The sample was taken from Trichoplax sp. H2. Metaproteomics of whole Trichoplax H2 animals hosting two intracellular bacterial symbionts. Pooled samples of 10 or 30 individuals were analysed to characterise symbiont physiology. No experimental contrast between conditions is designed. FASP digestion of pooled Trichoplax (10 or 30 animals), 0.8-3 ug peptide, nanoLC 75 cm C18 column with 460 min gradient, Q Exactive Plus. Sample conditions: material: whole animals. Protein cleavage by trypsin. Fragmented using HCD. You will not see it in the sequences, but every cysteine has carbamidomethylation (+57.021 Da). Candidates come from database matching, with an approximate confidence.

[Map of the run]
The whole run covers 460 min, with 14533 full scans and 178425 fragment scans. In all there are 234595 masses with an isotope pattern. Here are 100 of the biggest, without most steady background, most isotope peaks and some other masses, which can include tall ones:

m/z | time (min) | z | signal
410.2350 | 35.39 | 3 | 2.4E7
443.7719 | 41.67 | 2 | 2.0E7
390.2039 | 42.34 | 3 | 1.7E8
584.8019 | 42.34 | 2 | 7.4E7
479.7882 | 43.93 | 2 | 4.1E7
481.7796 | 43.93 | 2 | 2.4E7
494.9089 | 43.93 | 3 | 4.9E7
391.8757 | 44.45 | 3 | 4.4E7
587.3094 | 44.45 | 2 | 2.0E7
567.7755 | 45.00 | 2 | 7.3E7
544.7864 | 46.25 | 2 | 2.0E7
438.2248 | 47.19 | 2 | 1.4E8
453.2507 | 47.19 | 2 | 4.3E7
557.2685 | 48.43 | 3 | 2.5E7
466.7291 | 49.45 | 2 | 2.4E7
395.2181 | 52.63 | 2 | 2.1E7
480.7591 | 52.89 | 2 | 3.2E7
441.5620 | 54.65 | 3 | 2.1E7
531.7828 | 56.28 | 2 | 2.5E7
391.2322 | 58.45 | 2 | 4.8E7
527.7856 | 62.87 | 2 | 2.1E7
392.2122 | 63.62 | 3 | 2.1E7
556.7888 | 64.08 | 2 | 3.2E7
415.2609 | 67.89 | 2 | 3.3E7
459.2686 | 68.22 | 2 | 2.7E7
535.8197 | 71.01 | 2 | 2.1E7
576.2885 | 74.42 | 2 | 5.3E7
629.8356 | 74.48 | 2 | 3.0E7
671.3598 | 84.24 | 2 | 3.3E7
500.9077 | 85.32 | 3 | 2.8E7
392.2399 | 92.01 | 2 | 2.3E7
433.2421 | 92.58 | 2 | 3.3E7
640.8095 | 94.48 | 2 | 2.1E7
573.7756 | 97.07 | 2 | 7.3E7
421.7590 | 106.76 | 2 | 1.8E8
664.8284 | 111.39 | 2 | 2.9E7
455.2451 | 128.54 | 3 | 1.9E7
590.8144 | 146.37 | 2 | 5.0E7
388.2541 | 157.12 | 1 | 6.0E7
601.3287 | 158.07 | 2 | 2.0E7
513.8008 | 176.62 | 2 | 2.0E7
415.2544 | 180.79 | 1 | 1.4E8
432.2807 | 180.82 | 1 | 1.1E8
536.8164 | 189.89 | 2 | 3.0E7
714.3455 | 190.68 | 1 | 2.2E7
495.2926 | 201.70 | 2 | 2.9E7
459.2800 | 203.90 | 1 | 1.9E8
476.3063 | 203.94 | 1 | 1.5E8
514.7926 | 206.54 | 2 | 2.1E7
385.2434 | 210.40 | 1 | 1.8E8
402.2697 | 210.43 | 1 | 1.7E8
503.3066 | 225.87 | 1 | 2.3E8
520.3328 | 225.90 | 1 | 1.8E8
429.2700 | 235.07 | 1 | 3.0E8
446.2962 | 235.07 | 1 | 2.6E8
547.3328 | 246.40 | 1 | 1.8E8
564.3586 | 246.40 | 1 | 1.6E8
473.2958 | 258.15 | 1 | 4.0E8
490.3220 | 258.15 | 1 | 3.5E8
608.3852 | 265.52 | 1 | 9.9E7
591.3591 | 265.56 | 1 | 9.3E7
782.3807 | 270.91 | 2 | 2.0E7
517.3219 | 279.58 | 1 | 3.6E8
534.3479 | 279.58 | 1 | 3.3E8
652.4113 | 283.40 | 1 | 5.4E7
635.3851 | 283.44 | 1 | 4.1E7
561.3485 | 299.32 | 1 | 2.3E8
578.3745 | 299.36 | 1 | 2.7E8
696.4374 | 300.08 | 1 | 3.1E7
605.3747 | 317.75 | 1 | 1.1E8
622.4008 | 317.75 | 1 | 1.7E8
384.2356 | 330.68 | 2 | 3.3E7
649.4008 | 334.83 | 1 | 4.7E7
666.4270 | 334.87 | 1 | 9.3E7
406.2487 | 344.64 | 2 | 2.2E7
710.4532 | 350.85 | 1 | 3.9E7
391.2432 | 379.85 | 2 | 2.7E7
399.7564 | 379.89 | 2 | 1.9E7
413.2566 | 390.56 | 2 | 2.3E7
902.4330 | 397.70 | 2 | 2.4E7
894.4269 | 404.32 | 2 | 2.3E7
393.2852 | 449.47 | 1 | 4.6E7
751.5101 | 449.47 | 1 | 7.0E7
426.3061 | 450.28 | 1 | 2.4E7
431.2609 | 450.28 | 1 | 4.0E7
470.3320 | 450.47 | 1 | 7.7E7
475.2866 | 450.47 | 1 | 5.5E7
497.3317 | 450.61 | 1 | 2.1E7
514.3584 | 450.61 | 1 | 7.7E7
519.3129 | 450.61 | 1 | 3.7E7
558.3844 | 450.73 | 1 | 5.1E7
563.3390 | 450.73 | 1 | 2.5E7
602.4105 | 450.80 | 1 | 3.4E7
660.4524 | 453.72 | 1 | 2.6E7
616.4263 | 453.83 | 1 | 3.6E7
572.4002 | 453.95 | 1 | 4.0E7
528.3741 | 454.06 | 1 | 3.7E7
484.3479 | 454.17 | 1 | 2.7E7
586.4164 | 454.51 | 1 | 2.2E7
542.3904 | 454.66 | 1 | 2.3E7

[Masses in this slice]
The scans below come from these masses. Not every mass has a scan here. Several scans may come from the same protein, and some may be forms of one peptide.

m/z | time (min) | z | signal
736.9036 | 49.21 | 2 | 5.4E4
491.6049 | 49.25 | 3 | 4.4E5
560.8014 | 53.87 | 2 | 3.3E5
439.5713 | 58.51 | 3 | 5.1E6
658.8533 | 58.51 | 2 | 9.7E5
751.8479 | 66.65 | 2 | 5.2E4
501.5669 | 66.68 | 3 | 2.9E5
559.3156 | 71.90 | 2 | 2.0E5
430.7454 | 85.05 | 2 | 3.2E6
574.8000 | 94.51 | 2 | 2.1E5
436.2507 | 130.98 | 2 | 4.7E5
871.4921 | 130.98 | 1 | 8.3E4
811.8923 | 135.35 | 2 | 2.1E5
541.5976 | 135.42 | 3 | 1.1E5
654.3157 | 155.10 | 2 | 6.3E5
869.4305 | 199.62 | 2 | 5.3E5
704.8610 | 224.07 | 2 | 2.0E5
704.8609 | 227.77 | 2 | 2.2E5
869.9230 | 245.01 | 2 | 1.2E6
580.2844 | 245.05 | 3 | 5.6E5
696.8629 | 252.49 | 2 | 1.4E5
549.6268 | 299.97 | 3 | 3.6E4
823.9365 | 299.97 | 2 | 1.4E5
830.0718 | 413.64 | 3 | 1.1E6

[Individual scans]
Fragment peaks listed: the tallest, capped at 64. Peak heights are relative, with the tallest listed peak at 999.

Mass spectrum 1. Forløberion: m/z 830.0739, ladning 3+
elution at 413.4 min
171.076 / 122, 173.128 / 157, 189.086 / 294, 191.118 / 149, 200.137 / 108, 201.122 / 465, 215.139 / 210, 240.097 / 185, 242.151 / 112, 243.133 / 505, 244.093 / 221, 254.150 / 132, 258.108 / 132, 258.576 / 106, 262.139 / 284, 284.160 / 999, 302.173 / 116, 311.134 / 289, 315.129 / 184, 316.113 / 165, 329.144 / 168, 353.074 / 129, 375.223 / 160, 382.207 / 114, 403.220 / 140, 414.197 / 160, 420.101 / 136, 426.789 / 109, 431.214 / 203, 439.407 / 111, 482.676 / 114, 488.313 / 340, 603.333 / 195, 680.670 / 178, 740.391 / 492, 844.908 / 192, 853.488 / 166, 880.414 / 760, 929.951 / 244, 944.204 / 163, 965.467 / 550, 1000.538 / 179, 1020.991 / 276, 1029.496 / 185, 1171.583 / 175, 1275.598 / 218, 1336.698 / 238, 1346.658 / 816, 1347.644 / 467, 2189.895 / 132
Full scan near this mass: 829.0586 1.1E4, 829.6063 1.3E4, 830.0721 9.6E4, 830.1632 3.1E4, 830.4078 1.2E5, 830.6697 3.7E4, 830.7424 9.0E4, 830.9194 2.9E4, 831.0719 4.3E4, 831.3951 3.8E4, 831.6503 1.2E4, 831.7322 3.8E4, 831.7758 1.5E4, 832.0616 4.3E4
Top candidate: TSIEQAVADQVADCFLHDLLDK
Confidence: 99%
Ions assigned: [(171.08, "b2-H2O"), (173.13, "internal SI-CO"), (189.09, "b2"), (201.12, "internal SI"), (215.14, "internal IE-CO"), (240.10, "internal EQ-H2O"), (242.15, "internal AVA"), (243.13, "internal IE"), (244.09, "internal DQ"), (258.11, "internal EQ"), (262.14, "y2"), (284.16, "b3-H2O"), (302.17, "b3"), (311.13, "internal EQA-H2O"), (315.13, "internal ADQ"), (329.14, "internal EQA"), (375.22, "y3"), (403.22, "a4"), (414.20, "internal VADQ"), (431.21, "b4"), (488.31, "y4"), (603.33, "y5"), (740.39, "y6"), (844.91, "y14++"), (880.41, "y15++"), (929.95, "y16++"), (965.47, "y17++"), (1000.54, "y8"), (1020.99, "y18-NH3++"), (1029.50, "y18++"), (1275.60, "y10")]

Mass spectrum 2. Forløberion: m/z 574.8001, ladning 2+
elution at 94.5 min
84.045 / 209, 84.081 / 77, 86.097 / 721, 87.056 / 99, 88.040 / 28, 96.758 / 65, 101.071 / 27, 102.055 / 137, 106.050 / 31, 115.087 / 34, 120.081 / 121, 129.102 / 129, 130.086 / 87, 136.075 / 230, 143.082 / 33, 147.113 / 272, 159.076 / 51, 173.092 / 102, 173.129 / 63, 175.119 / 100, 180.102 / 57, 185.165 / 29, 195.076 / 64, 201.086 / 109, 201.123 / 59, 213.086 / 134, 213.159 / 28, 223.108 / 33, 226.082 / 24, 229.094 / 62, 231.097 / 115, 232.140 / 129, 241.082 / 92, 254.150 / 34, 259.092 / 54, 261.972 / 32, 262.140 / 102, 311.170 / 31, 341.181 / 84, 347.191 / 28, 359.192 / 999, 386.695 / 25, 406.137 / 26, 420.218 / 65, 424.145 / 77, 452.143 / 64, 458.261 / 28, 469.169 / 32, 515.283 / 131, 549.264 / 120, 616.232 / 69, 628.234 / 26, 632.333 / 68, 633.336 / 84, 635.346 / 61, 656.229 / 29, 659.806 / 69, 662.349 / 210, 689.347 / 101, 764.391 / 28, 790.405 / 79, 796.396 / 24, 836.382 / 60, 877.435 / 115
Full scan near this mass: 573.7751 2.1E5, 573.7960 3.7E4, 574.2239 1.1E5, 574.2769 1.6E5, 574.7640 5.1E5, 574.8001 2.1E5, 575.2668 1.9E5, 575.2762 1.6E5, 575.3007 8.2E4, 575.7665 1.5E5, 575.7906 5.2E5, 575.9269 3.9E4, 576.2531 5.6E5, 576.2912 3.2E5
Top candidate: ASLSQLETGSR
Confidence: 99%
Ions assigned: [(84.05, "immonium E-H2O"), (86.10, "immonium L/I"), (101.07, "immonium Q"), (102.06, "immonium E"), (159.08, "b2"), (173.13, "internal SL-CO"), (175.12, "y1"), (201.12, "internal SL"), (213.09, "internal ET-H2O"), (231.10, "internal ET"), (254.15, "b3-H2O"), (341.18, "b4-H2O"), (359.19, "b4"), (420.22, "y4"), (549.26, "y5"), (662.35, "y6"), (790.41, "y7"), (877.44, "y8")]

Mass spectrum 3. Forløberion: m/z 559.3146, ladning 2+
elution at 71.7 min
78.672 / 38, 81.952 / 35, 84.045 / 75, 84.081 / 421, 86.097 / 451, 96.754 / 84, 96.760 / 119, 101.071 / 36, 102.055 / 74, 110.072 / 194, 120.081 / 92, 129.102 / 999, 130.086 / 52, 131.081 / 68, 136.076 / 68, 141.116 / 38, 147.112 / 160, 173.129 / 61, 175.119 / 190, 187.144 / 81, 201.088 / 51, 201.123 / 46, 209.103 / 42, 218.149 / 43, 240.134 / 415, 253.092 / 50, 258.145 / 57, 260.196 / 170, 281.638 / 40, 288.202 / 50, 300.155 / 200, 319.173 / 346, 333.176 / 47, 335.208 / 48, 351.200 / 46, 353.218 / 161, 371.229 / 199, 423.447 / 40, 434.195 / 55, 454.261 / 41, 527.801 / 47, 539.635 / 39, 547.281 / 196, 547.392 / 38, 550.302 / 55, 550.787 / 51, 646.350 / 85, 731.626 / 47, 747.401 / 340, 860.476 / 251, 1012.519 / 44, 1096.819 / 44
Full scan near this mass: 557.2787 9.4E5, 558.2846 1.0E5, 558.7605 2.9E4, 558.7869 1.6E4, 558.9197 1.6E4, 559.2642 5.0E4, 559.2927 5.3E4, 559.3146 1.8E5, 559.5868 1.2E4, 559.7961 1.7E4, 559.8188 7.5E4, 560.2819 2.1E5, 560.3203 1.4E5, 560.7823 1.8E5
Top candidate: EKLTVIDGSR
Confidence: 99%
Ions assigned: [(84.05, "immonium E-H2O"), (84.08, "immonium K-NH3"), (86.10, "immonium L/I"), (102.06, "a1"), (173.13, "internal TV-CO"), (175.12, "y1"), (201.12, "internal TV"), (240.13, "b2-H2O"), (258.15, "b2"), (319.17, "y3"), (353.22, "b3-H2O"), (371.23, "b3"), (434.20, "y4"), (454.26, "b4-H2O"), (547.28, "y5"), (550.30, "precursor-H2O++"), (646.35, "y6"), (747.40, "y7"), (860.48, "y8")]

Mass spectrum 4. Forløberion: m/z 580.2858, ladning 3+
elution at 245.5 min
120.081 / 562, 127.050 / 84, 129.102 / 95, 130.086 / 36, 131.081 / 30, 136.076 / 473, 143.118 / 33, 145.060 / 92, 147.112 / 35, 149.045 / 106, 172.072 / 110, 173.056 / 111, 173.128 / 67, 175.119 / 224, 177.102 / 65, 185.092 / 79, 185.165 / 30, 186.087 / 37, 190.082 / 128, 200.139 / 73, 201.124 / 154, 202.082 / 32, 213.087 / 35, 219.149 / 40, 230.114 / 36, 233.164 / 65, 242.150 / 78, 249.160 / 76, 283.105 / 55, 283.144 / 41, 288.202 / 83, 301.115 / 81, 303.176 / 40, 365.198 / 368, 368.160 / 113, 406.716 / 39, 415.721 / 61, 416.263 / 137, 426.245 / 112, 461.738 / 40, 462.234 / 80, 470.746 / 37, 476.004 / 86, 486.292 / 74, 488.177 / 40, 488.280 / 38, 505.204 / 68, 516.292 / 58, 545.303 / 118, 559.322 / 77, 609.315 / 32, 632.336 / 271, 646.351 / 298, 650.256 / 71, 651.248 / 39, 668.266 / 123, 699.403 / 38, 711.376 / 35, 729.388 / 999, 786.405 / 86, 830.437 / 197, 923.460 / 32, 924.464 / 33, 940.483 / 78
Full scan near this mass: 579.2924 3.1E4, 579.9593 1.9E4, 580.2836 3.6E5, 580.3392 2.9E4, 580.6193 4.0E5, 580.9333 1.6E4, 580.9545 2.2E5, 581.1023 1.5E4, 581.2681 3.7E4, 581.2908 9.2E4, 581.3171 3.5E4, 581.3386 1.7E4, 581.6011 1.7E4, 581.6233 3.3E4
Top candidate: N(deam)GQGFYLQTPSELQR
Confidence: 95%
Ions assigned: [(120.08, "immonium F"), (136.08, "immonium Y"), (145.06, "a2"), (173.06, "b2"), (175.12, "y1"), (185.09, "internal PS"), (186.09, "internal GQ"), (230.11, "internal QT"), (242.15, "internal LQ"), (283.11, "b3-H2O"), (301.12, "b3"), (303.18, "y2"), (365.20, "y6++"), (368.16, "internal GFY"), (406.72, "y7-H2O++"), (415.72, "y7++"), (416.26, "y3"), (470.75, "y8-H2O++"), (488.18, "b5-NH3"), (505.20, "b5"), (545.30, "y4"), (609.32, "y10-NH3++"), (632.34, "y5"), (650.26, "b6-H2O"), (668.27, "b6"), (711.38, "y6-H2O"), (729.39, "y6"), (830.44, "y7"), (940.48, "y8-H2O")]

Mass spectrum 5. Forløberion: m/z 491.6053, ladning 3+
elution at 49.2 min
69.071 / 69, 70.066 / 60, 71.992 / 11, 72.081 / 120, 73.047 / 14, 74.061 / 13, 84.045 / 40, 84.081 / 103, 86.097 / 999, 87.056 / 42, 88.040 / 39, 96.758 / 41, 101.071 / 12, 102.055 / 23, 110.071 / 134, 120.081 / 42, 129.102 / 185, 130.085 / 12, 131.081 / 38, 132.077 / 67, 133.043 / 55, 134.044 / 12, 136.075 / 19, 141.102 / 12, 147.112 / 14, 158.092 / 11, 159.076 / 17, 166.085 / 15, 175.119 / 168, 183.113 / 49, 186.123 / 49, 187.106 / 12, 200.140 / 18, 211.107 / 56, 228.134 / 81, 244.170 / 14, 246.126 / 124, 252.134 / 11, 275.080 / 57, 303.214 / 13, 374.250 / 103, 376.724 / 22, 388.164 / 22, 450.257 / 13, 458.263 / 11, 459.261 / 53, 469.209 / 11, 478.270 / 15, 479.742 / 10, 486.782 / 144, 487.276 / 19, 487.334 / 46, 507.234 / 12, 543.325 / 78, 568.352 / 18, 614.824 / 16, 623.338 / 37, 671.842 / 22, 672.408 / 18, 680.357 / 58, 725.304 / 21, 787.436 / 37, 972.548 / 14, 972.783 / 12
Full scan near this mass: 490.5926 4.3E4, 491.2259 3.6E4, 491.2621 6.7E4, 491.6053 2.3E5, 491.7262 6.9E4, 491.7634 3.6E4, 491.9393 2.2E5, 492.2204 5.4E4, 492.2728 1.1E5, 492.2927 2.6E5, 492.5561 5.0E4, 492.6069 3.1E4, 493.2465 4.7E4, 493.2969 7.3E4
Top candidate: INCIGKDNAIAKR
Confidence: 99%
Ions assigned: [(84.08, "immonium K-NH3"), (86.10, "immonium L/I"), (87.06, "immonium N"), (88.04, "immonium D"), (133.04, "immonium C(cam)"), (134.04, "immonium C(cam) isotope"), (158.09, "y1-NH3"), (175.12, "y1"), (186.12, "internal GK"), (200.14, "a2"), (211.11, "b2-NH3"), (228.13, "b2"), (244.17, "y4++"), (275.08, "internal NC"), (303.21, "y2"), (374.25, "y3"), (388.16, "b3"), (478.27, "y9-NH3++"), (486.78, "y9++"), (487.33, "y4"), (543.33, "y10++"), (614.82, "y11-NH3++"), (623.34, "y11++"), (671.84, "y12-NH3++"), (672.41, "y6"), (680.36, "y12++"), (787.44, "y7"), (972.55, "y9")]

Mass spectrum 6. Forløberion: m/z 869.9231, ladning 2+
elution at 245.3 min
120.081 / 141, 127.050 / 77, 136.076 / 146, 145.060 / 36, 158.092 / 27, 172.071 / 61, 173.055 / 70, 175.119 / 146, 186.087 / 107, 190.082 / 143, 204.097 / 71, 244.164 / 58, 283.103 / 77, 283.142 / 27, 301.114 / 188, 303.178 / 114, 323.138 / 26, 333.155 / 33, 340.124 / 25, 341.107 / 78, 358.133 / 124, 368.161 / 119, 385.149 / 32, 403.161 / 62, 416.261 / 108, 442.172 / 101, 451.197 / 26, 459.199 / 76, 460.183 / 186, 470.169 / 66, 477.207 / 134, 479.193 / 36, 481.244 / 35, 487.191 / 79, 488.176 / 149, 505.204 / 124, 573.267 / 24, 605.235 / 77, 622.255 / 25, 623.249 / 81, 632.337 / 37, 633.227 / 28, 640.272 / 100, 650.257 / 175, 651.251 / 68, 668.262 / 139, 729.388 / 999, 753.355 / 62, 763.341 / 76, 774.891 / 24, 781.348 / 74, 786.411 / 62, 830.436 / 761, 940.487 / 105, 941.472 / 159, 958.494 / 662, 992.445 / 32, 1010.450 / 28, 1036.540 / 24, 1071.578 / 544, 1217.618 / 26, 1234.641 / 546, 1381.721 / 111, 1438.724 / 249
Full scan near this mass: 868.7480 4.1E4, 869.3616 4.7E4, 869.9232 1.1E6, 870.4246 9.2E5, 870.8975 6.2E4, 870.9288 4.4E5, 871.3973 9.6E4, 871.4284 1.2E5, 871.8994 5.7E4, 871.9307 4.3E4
The same neutral mass as scan 4, in a different charge state and at about the same time. Shared peaks include that scan's b5, b6, y1, y2, y3, y5, y6 and y7.
Top candidate: N(deam)GQGFYLQTPSELQR
Confidence: 95%
Ions assigned: [(120.08, "immonium F"), (136.08, "immonium Y"), (145.06, "a2"), (158.09, "y1-NH3"), (173.06, "b2"), (175.12, "y1"), (186.09, "internal GQ"), (283.10, "b3-H2O"), (301.11, "b3"), (303.18, "y2"), (333.16, "internal QGF"), (340.12, "b4-H2O"), (341.11, "b4-NH3"), (358.13, "b4"), (368.16, "internal GFY"), (416.26, "y3"), (477.21, "a5"), (481.24, "internal GFYL"), (487.19, "b5-H2O"), (488.18, "b5-NH3"), (505.20, "b5"), (632.34, "y5"), (640.27, "a6"), (650.26, "b6-H2O"), (668.26, "b6"), (729.39, "y6"), (753.36, "a7"), (763.34, "b7-H2O"), (774.89, "y13-H2O++"), (781.35, "b7"), (830.44, "y7"), (940.49, "y8-H2O"), (941.47, "y8-NH3"), (958.49, "y8"), (992.45, "b9-H2O"), (1010.45, "b9"), (1071.58, "y9"), (1217.62, "y10-NH3"), (1234.64, "y10"), (1381.72, "y11"), (1438.72, "y12")]

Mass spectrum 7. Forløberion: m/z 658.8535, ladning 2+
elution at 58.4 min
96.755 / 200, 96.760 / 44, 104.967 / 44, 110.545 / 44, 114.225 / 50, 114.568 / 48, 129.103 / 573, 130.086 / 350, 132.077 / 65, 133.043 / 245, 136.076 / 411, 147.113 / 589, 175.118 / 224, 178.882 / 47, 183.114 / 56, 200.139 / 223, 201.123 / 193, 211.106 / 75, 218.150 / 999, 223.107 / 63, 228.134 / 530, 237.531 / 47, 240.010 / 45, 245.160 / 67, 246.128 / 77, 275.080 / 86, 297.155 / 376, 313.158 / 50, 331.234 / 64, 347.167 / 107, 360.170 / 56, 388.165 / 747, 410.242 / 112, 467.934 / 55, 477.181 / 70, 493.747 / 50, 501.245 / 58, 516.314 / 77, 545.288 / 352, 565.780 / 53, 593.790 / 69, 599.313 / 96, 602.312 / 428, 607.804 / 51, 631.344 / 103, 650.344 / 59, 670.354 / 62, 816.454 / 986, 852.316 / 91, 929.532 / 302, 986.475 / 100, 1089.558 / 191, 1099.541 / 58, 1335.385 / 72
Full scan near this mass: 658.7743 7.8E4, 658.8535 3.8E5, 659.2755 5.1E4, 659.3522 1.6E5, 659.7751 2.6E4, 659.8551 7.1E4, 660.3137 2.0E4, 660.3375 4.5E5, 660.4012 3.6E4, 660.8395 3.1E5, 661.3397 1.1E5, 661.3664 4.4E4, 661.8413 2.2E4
Compared with scan 5, this peptide measures about 156.10 Da lighter. The peaks in common include that scan's b2 and b3. Shifted by that mass: scan 5's y2 to 147.11 (y1 here), y3 to 218.15 (y2 here), y4 to 331.23 (y3 here), y6 to 516.31 (y5 here), y7 to 631.34 (y6 here).
Top candidate: INCIGKDNAIAK
Confidence: 99%
Ions assigned: [(129.10, "y1-H2O"), (130.09, "y1-NH3"), (133.04, "immonium C(cam)"), (147.11, "y1"), (200.14, "a2"), (201.12, "y2-NH3"), (211.11, "b2-NH3"), (218.15, "y2"), (228.13, "b2"), (275.08, "internal NC"), (331.23, "y3"), (360.17, "a3"), (388.17, "b3"), (493.75, "b9++"), (501.25, "b4"), (516.31, "y5"), (545.29, "y10++"), (593.79, "y11-NH3++"), (602.31, "y11++"), (631.34, "y6"), (650.34, "precursor-NH3++"), (816.45, "y8"), (929.53, "y9"), (986.48, "b9"), (1089.56, "y10"), (1099.54, "b10")]

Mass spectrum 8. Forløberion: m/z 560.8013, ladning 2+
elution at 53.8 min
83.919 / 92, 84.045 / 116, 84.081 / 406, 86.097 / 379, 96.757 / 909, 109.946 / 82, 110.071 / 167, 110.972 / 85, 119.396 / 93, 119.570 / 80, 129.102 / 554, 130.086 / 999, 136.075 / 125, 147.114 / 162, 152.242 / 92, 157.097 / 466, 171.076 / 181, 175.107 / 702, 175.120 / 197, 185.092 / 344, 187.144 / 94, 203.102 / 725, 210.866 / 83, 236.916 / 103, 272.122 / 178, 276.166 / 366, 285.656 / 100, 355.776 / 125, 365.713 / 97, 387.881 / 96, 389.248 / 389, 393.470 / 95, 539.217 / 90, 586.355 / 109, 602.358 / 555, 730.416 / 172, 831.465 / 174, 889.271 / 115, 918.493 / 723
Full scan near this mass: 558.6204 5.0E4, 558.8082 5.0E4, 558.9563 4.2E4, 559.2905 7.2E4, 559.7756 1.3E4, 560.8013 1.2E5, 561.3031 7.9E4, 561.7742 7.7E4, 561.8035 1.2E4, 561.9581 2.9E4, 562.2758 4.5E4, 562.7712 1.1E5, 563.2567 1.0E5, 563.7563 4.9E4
Top candidate: TTSTQNVITR
Confidence: 99%
Ions assigned: [(84.05, "immonium Q-NH3"), (86.10, "immonium L/I"), (175.11, "a2"), (175.12, "y1"), (185.09, "b2-H2O"), (203.10, "b2"), (272.12, "b3-H2O"), (276.17, "y2"), (365.71, "y6++"), (389.25, "y3"), (602.36, "y5"), (730.42, "y6"), (831.47, "y7"), (918.49, "y8")]

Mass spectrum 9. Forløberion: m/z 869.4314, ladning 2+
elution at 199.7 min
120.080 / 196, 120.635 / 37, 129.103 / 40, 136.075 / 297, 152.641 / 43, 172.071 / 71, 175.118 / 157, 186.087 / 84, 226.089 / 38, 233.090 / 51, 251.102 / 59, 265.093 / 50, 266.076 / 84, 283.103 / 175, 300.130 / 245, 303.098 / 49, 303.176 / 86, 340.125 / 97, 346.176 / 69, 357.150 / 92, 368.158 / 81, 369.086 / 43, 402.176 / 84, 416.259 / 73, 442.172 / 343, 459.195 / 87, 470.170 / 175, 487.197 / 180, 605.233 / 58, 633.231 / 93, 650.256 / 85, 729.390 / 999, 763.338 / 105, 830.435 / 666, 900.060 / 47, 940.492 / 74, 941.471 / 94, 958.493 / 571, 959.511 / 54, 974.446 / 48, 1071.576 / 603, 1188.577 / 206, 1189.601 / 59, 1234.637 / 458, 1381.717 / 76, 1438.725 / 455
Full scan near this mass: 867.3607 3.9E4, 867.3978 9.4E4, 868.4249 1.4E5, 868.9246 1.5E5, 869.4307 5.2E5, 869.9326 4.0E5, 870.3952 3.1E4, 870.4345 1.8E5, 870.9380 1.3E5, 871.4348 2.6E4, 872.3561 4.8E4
Against scan 6, this peptide measures about 0.98 Da lighter. The peaks in common include scan 6's y3, y6, y7, y8, y9, y10, y11 and y12. Moved by the same mass: scan 6's b2 to 172.07, b3 to 300.13, b4 to 357.15.
Top candidate: NGQGFYLQTPSELQR
Confidence: 99%
Ions assigned: [(120.08, "immonium F"), (136.08, "immonium Y"), (172.07, "b2"), (175.12, "y1"), (186.09, "internal GQ"), (283.10, "b3-NH3"), (300.13, "b3"), (303.18, "y2"), (340.13, "b4-NH3"), (357.15, "b4"), (368.16, "internal GFY"), (416.26, "y3"), (487.20, "b5-NH3"), (650.26, "b6-NH3"), (729.39, "y6"), (763.34, "b7-NH3"), (830.44, "y7"), (941.47, "y8-NH3"), (958.49, "y8"), (1071.58, "y9"), (1234.64, "y10"), (1381.72, "y11"), (1438.73, "y12")]

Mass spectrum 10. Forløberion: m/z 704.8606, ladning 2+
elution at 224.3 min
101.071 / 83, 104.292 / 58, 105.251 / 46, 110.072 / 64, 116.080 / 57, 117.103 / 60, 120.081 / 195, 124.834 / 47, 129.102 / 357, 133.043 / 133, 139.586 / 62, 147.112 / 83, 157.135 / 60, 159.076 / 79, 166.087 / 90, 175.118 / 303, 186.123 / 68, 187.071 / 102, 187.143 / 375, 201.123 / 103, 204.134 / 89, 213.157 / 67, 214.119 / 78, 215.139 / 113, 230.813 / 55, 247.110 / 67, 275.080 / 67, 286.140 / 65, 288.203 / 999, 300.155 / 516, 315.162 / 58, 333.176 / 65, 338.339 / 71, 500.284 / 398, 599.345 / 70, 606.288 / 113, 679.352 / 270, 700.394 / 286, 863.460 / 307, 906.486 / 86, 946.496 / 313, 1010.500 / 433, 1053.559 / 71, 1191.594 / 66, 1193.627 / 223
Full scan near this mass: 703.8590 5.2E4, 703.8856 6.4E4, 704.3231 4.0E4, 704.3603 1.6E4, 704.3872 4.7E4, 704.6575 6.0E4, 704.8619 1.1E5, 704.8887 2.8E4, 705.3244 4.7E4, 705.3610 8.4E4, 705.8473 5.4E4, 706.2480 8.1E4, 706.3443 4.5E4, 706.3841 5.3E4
Top candidate: GELVM(ox)YTVPDLR
Confidence: 99%
Ions assigned: [(159.08, "a2"), (175.12, "y1"), (187.07, "b2"), (201.12, "internal TV"), (213.16, "internal LV"), (247.11, "internal VM(ox)"), (288.20, "y2"), (300.16, "b3"), (500.28, "y4"), (599.35, "y5"), (700.39, "y6"), (863.46, "y7"), (946.50, "y8-CH4SO"), (1010.50, "y8")]

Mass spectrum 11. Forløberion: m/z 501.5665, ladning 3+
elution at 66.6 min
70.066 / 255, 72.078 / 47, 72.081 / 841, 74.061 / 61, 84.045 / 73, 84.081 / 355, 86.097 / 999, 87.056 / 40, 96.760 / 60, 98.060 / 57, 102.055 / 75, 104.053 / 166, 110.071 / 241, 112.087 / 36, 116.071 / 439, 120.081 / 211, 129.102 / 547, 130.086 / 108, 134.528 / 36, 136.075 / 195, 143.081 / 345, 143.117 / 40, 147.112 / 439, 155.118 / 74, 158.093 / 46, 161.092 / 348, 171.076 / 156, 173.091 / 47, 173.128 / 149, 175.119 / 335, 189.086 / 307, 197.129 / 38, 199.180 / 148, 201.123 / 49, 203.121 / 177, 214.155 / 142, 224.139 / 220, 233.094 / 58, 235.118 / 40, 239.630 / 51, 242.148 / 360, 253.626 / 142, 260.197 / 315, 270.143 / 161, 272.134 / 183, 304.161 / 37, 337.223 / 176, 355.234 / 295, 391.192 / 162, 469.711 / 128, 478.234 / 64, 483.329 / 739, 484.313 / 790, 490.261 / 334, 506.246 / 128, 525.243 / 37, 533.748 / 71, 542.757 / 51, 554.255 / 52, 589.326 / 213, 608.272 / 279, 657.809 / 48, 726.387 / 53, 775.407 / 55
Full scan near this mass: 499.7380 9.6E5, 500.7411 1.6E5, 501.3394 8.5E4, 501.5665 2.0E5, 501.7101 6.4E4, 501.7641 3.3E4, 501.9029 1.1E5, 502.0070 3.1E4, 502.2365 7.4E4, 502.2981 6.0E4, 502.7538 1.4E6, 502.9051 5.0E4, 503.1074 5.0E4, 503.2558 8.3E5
Top candidate: STVMEDNHVVSER
Confidence: 99%
Ions assigned: [(72.08, "immonium V"), (74.06, "immonium T"), (84.05, "immonium E-H2O"), (87.06, "immonium N"), (102.06, "immonium E"), (104.05, "immonium M"), (110.07, "immonium H"), (112.09, "immonium R-NH3"), (158.09, "y1-NH3"), (161.09, "a2"), (171.08, "b2-H2O"), (175.12, "y1"), (189.09, "b2"), (270.14, "b3-H2O"), (304.16, "y2"), (391.19, "y3"), (478.23, "y8++"), (490.26, "y4"), (533.75, "y9-H2O++"), (542.76, "y9++"), (589.33, "y5"), (608.27, "y10++"), (657.81, "y11++"), (726.39, "y6")]

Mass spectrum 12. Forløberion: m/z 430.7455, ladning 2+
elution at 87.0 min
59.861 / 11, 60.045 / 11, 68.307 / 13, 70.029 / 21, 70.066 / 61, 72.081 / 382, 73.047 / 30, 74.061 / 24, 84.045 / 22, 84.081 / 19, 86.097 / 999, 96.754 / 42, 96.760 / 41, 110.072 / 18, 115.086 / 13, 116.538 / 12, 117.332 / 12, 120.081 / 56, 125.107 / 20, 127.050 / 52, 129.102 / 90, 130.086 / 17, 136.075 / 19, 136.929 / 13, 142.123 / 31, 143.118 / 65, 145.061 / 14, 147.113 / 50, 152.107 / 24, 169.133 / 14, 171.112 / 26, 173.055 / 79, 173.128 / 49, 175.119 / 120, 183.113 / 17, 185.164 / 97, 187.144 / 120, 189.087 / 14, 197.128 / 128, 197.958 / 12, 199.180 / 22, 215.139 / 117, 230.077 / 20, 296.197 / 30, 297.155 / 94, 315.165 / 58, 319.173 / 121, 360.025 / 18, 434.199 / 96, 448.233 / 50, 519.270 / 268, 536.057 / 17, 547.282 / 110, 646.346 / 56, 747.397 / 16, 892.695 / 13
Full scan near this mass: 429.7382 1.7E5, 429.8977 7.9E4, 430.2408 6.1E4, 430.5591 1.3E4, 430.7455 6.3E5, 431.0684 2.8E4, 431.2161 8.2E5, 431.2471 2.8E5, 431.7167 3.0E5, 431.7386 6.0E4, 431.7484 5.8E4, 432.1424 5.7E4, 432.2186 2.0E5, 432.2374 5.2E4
Compared with scan 3, the neutral mass is about 257.14 Da lighter. The peaks in common include scan 3's y1, y3, y4, y5, y6 and y7.
Top candidate: LTVIDGSR
Confidence: 99%
Ions assigned: [(60.05, "immonium S"), (72.08, "immonium V"), (74.06, "immonium T"), (86.10, "immonium L/I"), (127.05, "internal GS-H2O"), (145.06, "internal GS"), (173.06, "internal DG"), (175.12, "y1"), (187.14, "a2"), (197.13, "b2-H2O"), (215.14, "b2"), (296.20, "b3-H2O"), (315.17, "y6-NH3++"), (319.17, "y3"), (434.20, "y4"), (547.28, "y5"), (646.35, "y6"), (747.40, "y7")]

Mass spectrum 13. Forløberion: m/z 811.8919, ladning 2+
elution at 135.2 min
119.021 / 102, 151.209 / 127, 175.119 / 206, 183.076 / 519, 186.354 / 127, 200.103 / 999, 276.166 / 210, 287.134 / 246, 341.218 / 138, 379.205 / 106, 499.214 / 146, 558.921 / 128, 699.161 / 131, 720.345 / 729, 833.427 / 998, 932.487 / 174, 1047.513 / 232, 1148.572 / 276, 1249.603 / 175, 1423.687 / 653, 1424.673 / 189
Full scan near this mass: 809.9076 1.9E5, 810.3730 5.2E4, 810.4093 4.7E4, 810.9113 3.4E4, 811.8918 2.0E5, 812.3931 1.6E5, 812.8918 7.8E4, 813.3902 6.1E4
Top candidate: AQSSTTDVICNAVTR
Confidence: 99%
Ions assigned: [(175.12, "y1"), (183.08, "b2-NH3"), (200.10, "b2"), (276.17, "y2"), (287.13, "b3"), (720.35, "y6"), (833.43, "y7"), (932.49, "y8"), (1047.51, "y9"), (1148.57, "y10"), (1423.69, "y13")]

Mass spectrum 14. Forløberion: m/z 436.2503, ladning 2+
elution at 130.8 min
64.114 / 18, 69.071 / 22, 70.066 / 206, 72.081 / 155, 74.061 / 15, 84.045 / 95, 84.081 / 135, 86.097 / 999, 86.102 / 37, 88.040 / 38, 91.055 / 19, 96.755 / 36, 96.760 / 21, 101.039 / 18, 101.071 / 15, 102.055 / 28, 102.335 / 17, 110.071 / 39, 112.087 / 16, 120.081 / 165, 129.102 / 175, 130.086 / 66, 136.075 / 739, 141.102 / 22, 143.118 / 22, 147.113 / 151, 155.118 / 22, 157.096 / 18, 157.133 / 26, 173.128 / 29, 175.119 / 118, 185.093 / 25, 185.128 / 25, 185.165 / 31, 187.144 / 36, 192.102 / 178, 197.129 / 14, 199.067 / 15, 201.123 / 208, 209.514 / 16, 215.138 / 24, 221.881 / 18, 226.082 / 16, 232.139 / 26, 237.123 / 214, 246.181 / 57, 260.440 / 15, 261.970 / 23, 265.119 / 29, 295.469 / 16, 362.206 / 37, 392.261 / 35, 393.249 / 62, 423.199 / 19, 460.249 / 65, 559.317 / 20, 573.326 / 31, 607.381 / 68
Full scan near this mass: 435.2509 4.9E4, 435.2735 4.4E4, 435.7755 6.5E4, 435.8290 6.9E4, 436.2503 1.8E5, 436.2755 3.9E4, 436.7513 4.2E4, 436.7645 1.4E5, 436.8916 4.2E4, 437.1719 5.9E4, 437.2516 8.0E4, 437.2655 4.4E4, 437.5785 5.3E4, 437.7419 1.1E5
Top candidate: YTTIFVK
Confidence: 85%
Ions assigned: [(72.08, "immonium V"), (74.06, "immonium T"), (84.08, "immonium K-NH3"), (86.10, "immonium L/I"), (120.08, "immonium F"), (129.10, "y1-H2O"), (130.09, "y1-NH3"), (136.08, "immonium Y"), (147.11, "y1"), (187.14, "internal TI-CO"), (197.13, "internal TI-H2O"), (215.14, "internal TI"), (237.12, "a2"), (246.18, "y2"), (265.12, "b2"), (362.21, "internal TIF"), (393.25, "y3"), (607.38, "y5")]

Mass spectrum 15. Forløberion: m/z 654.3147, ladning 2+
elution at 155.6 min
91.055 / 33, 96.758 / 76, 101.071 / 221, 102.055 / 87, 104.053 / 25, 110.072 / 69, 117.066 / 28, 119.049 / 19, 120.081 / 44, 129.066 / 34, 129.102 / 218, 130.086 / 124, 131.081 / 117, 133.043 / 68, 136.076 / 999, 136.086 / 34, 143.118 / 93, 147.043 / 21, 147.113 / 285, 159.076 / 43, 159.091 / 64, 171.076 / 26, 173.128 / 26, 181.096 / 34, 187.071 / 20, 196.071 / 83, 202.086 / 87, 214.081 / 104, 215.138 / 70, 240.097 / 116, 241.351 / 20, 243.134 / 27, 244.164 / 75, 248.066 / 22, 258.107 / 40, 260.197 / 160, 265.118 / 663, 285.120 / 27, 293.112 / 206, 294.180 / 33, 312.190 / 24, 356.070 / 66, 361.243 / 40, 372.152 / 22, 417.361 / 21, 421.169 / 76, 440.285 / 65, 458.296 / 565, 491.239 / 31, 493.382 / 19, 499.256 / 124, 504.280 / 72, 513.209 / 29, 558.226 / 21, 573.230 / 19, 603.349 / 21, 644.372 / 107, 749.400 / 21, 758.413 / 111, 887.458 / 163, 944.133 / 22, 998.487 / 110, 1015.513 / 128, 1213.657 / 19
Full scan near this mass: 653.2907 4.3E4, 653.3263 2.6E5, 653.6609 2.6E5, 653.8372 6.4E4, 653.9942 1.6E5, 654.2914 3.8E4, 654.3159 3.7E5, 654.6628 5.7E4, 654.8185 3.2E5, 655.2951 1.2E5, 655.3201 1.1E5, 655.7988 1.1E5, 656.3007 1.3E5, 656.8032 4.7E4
Top candidate: YEQENWPTLK
Confidence: 99%
Ions assigned: [(101.07, "immonium Q"), (102.06, "immonium E"), (129.10, "y1-H2O"), (130.09, "y1-NH3"), (136.08, "immonium Y"), (147.11, "y1"), (159.09, "immonium W"), (215.14, "internal TL"), (240.10, "internal EQ-H2O"), (258.11, "internal EQ"), (260.20, "y2"), (265.12, "a2"), (293.11, "b2"), (294.18, "internal PTL-H2O"), (312.19, "internal PTL"), (361.24, "y3"), (372.15, "internal QEN"), (421.17, "b3"), (440.29, "y4-H2O"), (458.30, "y4"), (499.26, "y8-H2O++"), (558.23, "internal QENW"), (644.37, "y5"), (758.41, "y6"), (887.46, "y7"), (998.49, "y8-NH3"), (1015.51, "y8")]

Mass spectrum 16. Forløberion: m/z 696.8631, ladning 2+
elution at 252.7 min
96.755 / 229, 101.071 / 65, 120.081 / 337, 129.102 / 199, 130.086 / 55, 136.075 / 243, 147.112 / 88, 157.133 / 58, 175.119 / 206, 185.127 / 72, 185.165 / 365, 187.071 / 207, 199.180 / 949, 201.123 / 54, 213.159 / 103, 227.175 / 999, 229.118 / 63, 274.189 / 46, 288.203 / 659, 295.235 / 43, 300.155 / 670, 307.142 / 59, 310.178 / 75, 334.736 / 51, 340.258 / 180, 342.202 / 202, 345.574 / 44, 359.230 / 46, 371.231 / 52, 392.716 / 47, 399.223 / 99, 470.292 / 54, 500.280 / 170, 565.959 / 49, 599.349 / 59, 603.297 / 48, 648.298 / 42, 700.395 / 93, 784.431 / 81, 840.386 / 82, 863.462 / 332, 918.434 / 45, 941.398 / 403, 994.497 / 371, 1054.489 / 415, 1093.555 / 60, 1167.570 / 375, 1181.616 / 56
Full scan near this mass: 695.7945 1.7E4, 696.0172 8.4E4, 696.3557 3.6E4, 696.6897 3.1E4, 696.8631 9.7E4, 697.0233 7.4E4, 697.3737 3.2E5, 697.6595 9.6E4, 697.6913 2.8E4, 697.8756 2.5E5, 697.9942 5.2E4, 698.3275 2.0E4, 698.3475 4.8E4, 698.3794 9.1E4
Relative to scan 10, this peptide measures about 15.99 Da lighter. Recurring here: that scan's b2, b3, y1, y2, y4, y5, y6 and y7. Shifted by that mass: scan 10's y8 to 994.50.
Top candidate: GELVMYTVPDLR
Confidence: 99%
Ions assigned: [(136.08, "immonium Y"), (175.12, "y1"), (187.07, "b2"), (288.20, "y2"), (300.16, "b3"), (342.20, "internal ELV"), (371.23, "a4"), (399.22, "b4"), (500.28, "y4"), (599.35, "y5"), (700.40, "y6"), (863.46, "y7"), (994.50, "y8"), (1093.56, "y9")]

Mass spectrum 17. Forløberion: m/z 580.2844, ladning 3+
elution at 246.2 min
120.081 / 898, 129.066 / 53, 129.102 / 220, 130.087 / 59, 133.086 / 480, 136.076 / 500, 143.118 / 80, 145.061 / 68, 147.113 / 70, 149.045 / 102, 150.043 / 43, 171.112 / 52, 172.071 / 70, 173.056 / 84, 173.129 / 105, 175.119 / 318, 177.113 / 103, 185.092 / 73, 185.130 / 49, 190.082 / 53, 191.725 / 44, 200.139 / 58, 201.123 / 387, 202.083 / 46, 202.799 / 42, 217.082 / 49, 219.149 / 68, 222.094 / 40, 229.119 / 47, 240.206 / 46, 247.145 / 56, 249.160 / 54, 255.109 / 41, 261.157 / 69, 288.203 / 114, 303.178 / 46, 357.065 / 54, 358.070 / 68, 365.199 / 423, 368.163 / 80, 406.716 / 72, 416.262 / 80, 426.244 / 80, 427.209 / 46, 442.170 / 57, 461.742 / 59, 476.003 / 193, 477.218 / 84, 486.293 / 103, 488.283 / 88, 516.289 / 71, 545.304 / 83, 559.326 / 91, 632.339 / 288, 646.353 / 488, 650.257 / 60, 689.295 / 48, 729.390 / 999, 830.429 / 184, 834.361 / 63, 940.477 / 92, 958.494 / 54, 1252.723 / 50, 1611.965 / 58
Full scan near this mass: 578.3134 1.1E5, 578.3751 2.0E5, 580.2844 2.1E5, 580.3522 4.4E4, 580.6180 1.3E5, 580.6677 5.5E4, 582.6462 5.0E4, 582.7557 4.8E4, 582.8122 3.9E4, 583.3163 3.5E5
The same neutral mass as scan 6, in a different charge state. The peaks in common include that scan's b2, y1, y2, y3, y5, y6, y7 and y8.
Top candidate: N(deam)GQGFYLQTPSELQR
Confidence: 85%
Ions assigned: [(120.08, "immonium F"), (136.08, "immonium Y"), (145.06, "a2"), (173.06, "b2"), (175.12, "y1"), (185.09, "internal PS"), (217.08, "internal SE"), (303.18, "y2"), (365.20, "y6++"), (368.16, "internal GFY"), (406.72, "y7-H2O++"), (416.26, "y3"), (545.30, "y4"), (632.34, "y5"), (650.26, "b6-H2O"), (729.39, "y6"), (830.43, "y7"), (940.48, "y8-H2O"), (958.49, "y8")]

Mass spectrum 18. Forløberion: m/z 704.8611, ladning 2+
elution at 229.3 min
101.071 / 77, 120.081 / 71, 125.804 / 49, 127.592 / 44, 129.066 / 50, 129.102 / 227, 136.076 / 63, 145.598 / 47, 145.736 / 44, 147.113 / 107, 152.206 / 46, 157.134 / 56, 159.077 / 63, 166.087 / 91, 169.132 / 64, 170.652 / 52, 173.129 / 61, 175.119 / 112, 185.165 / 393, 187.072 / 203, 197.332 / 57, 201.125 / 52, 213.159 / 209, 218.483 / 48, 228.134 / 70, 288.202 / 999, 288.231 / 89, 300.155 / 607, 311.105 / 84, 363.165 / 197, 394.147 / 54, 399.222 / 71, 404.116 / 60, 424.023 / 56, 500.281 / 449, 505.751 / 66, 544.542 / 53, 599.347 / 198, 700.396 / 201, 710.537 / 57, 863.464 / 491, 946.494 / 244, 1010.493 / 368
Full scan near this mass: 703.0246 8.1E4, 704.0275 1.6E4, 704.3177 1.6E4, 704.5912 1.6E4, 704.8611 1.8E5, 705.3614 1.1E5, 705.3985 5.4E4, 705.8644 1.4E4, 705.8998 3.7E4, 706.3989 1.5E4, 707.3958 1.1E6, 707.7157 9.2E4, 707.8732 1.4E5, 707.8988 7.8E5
Same precursor as scan 10, but 5 min later. Shared peaks include that scan's b3, y1, y2, y4, y5, y6, y7 and y8.
Top candidate: GELVM(ox)YTVPDLR
Confidence: 99%
Ions assigned: [(136.08, "immonium Y"), (159.08, "a2"), (173.13, "internal TV-CO"), (175.12, "y1"), (185.17, "internal LV-CO"), (187.07, "b2"), (201.13, "internal TV"), (213.16, "internal LV"), (288.20, "y2"), (300.16, "b3"), (311.11, "internal M(ox)Y"), (399.22, "b4"), (500.28, "y4"), (505.75, "y8++"), (599.35, "y5"), (700.40, "y6"), (863.46, "y7"), (946.49, "y8-CH4SO"), (1010.49, "y8")]

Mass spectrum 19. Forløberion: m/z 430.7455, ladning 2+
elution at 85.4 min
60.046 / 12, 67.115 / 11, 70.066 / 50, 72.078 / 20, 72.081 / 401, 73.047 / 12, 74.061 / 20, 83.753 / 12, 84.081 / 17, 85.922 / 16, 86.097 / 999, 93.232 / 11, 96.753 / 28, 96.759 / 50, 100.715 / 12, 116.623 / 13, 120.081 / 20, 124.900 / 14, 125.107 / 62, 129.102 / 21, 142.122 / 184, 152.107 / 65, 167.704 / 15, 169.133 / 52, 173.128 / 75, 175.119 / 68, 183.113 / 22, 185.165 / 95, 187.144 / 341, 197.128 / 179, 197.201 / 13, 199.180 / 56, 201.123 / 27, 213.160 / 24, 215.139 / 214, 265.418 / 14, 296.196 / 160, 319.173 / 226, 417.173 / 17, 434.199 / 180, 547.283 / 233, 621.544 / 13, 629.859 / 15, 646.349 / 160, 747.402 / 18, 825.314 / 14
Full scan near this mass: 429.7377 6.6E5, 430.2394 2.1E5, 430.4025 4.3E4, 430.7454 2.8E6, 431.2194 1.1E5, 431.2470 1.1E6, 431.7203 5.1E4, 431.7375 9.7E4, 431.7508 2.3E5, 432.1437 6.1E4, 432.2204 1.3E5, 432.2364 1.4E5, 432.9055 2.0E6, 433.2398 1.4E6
The same precursor as scan 12, but 2 min earlier. The peaks in common include scan 12's b2, y1, y3, y4, y5, y6 and y7.
Top candidate: LTVIDGSR
Confidence: 99%
Ions assigned: [(60.05, "immonium S"), (72.08, "immonium V"), (74.06, "immonium T"), (86.10, "immonium L/I"), (173.13, "internal TV-CO"), (175.12, "y1"), (183.11, "internal TV-H2O"), (185.17, "internal VI-CO"), (187.14, "a2"), (197.13, "b2-H2O"), (201.12, "internal TV"), (213.16, "internal VI"), (215.14, "b2"), (296.20, "b3-H2O"), (319.17, "y3"), (417.17, "y4-NH3"), (434.20, "y4"), (547.28, "y5"), (646.35, "y6"), (747.40, "y7")]

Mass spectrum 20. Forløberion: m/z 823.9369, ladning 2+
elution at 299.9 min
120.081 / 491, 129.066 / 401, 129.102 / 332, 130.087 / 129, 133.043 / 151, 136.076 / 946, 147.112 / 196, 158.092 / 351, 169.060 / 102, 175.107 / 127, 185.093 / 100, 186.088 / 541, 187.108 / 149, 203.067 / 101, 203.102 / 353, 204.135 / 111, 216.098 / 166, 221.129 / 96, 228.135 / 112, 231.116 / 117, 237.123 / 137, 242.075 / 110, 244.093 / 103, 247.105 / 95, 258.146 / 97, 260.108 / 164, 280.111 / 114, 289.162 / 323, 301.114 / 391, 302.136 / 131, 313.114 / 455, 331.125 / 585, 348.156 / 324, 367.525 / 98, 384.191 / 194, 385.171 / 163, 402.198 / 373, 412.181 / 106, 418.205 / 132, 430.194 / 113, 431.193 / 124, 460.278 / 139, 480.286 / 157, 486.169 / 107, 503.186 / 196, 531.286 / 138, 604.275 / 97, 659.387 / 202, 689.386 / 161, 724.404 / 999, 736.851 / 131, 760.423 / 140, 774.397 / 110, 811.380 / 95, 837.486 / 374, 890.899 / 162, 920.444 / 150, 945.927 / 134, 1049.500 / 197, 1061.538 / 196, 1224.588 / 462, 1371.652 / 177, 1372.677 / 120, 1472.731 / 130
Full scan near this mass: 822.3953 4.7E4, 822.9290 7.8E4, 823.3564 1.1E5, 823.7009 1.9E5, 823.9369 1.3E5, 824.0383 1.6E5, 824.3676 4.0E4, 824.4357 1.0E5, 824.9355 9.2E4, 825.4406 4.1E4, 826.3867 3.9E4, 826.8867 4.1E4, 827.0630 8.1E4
Top candidate: TTYTTEIIPFYLGK
Confidence: 90%
Ions assigned: [(120.08, "immonium F"), (129.10, "y1-H2O"), (130.09, "y1-NH3"), (136.08, "immonium Y"), (147.11, "y1"), (175.11, "a2"), (185.09, "b2-H2O"), (187.11, "y2-NH3"), (203.10, "b2"), (204.14, "y2"), (348.16, "b3-H2O"), (480.29, "y4"), (724.40, "y6"), (837.49, "y7")]
Apparently also in the isolation window: NADMAEDMQQDAVECATQALEK, charge 3, m/z 823.35; its peaks: b2 186.09, b3 301.11, y4 460.28, y6 689.39, y7 760.42, y9 1049.50

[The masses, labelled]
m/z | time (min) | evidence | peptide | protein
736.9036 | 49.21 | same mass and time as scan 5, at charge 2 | INCIGKDNAIAKR | Lethal giant larvae homologue 2 domain-containing protein (B3S8G3)
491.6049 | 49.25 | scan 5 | INCIGKDNAIAKR | Lethal giant larvae homologue 2 domain-containing protein (B3S8G3)
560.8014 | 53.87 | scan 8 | TTSTQNVITR | Uncharacterized protein (B3S898)
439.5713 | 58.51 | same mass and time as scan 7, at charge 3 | INCIGKDNAIAK | Lethal giant larvae homologue 2 domain-containing protein (B3S8G3)
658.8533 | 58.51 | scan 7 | INCIGKDNAIAK | Lethal giant larvae homologue 2 domain-containing protein (B3S8G3)
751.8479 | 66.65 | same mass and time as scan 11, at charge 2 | STVMEDNHVVSER | Uncharacterized protein (B3S898)
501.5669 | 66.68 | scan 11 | STVMEDNHVVSER | Uncharacterized protein (B3S898)
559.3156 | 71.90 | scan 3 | EKLTVIDGSR | Lethal giant larvae homologue 2 domain-containing protein (B3S8G3)
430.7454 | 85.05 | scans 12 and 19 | LTVIDGSR | Lethal giant larvae homologue 2 domain-containing protein (B3S8G3)
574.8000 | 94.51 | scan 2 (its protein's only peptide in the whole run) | ASLSQLETGSR | Large ribosomal subunit protein mL54 (B3S7X5) (rests on one peptide)
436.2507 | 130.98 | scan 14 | YTTIFVK | Thioredoxin domain-containing protein 17 (B3SAM7)
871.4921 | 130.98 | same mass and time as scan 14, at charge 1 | YTTIFVK | Thioredoxin domain-containing protein 17 (B3SAM7)
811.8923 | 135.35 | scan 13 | AQSSTTDVICNAVTR | Uncharacterized protein (B3S898)
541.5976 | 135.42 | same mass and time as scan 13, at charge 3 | AQSSTTDVICNAVTR | Uncharacterized protein (B3S898)
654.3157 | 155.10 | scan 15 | YEQENWPTLK | glutathione transferase (B3S7I0)
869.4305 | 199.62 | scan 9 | NGQGFYLQTPSELQR | Lethal giant larvae homologue 2 domain-containing protein (B3S8G3)
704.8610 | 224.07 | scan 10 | GELVM(ox)YTVPDLR | Lethal giant larvae homologue 2 domain-containing protein (B3S8G3)
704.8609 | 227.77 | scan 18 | GELVM(ox)YTVPDLR | Lethal giant larvae homologue 2 domain-containing protein (B3S8G3)
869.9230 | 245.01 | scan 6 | N(deam)GQGFYLQTPSELQR | Lethal giant larvae homologue 2 domain-containing protein (B3S8G3)
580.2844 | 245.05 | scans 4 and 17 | N(deam)GQGFYLQTPSELQR | Lethal giant larvae homologue 2 domain-containing protein (B3S8G3)
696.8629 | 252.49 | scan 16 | GELVMYTVPDLR | Lethal giant larvae homologue 2 domain-containing protein (B3S8G3)
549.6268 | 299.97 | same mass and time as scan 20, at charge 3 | TTYTTEIIPFYLGK | glutathione transferase (B3S7I0)
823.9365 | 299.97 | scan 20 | TTYTTEIIPFYLGK | glutathione transferase (B3S7I0)
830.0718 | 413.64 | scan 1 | TSIEQAVADQVADCFLHDLLDK | glutathione transferase (B3S7I0)

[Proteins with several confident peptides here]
- Scans 1, 15 and 20: 3 peptides of glutathione transferase (TRIADDRAFT_38221, B3S7I0, Trichoplax adhaerens). These scans cover residues 34-43, 50-71 and 89-102 of its 176 residues.
- Scans 3, 4, 5, 6, 7, 9, 10, 12, 16, 17, 18 and 19: 6 peptides of Lethal giant larvae homologue 2 domain-containing protein (TRIADDRAFT_31093, B3S8G3, Trichoplax adhaerens). These scans cover residues 777-786, 815-826, 831-843 and 850-864 of its 900 residues.
- Scans 8, 11 and 13: 3 peptides of Uncharacterized protein (TRIADDRAFT_60461, B3S898, Trichoplax adhaerens). These scans cover residues 103-112, 333-347 and 502-514 of its 780 residues.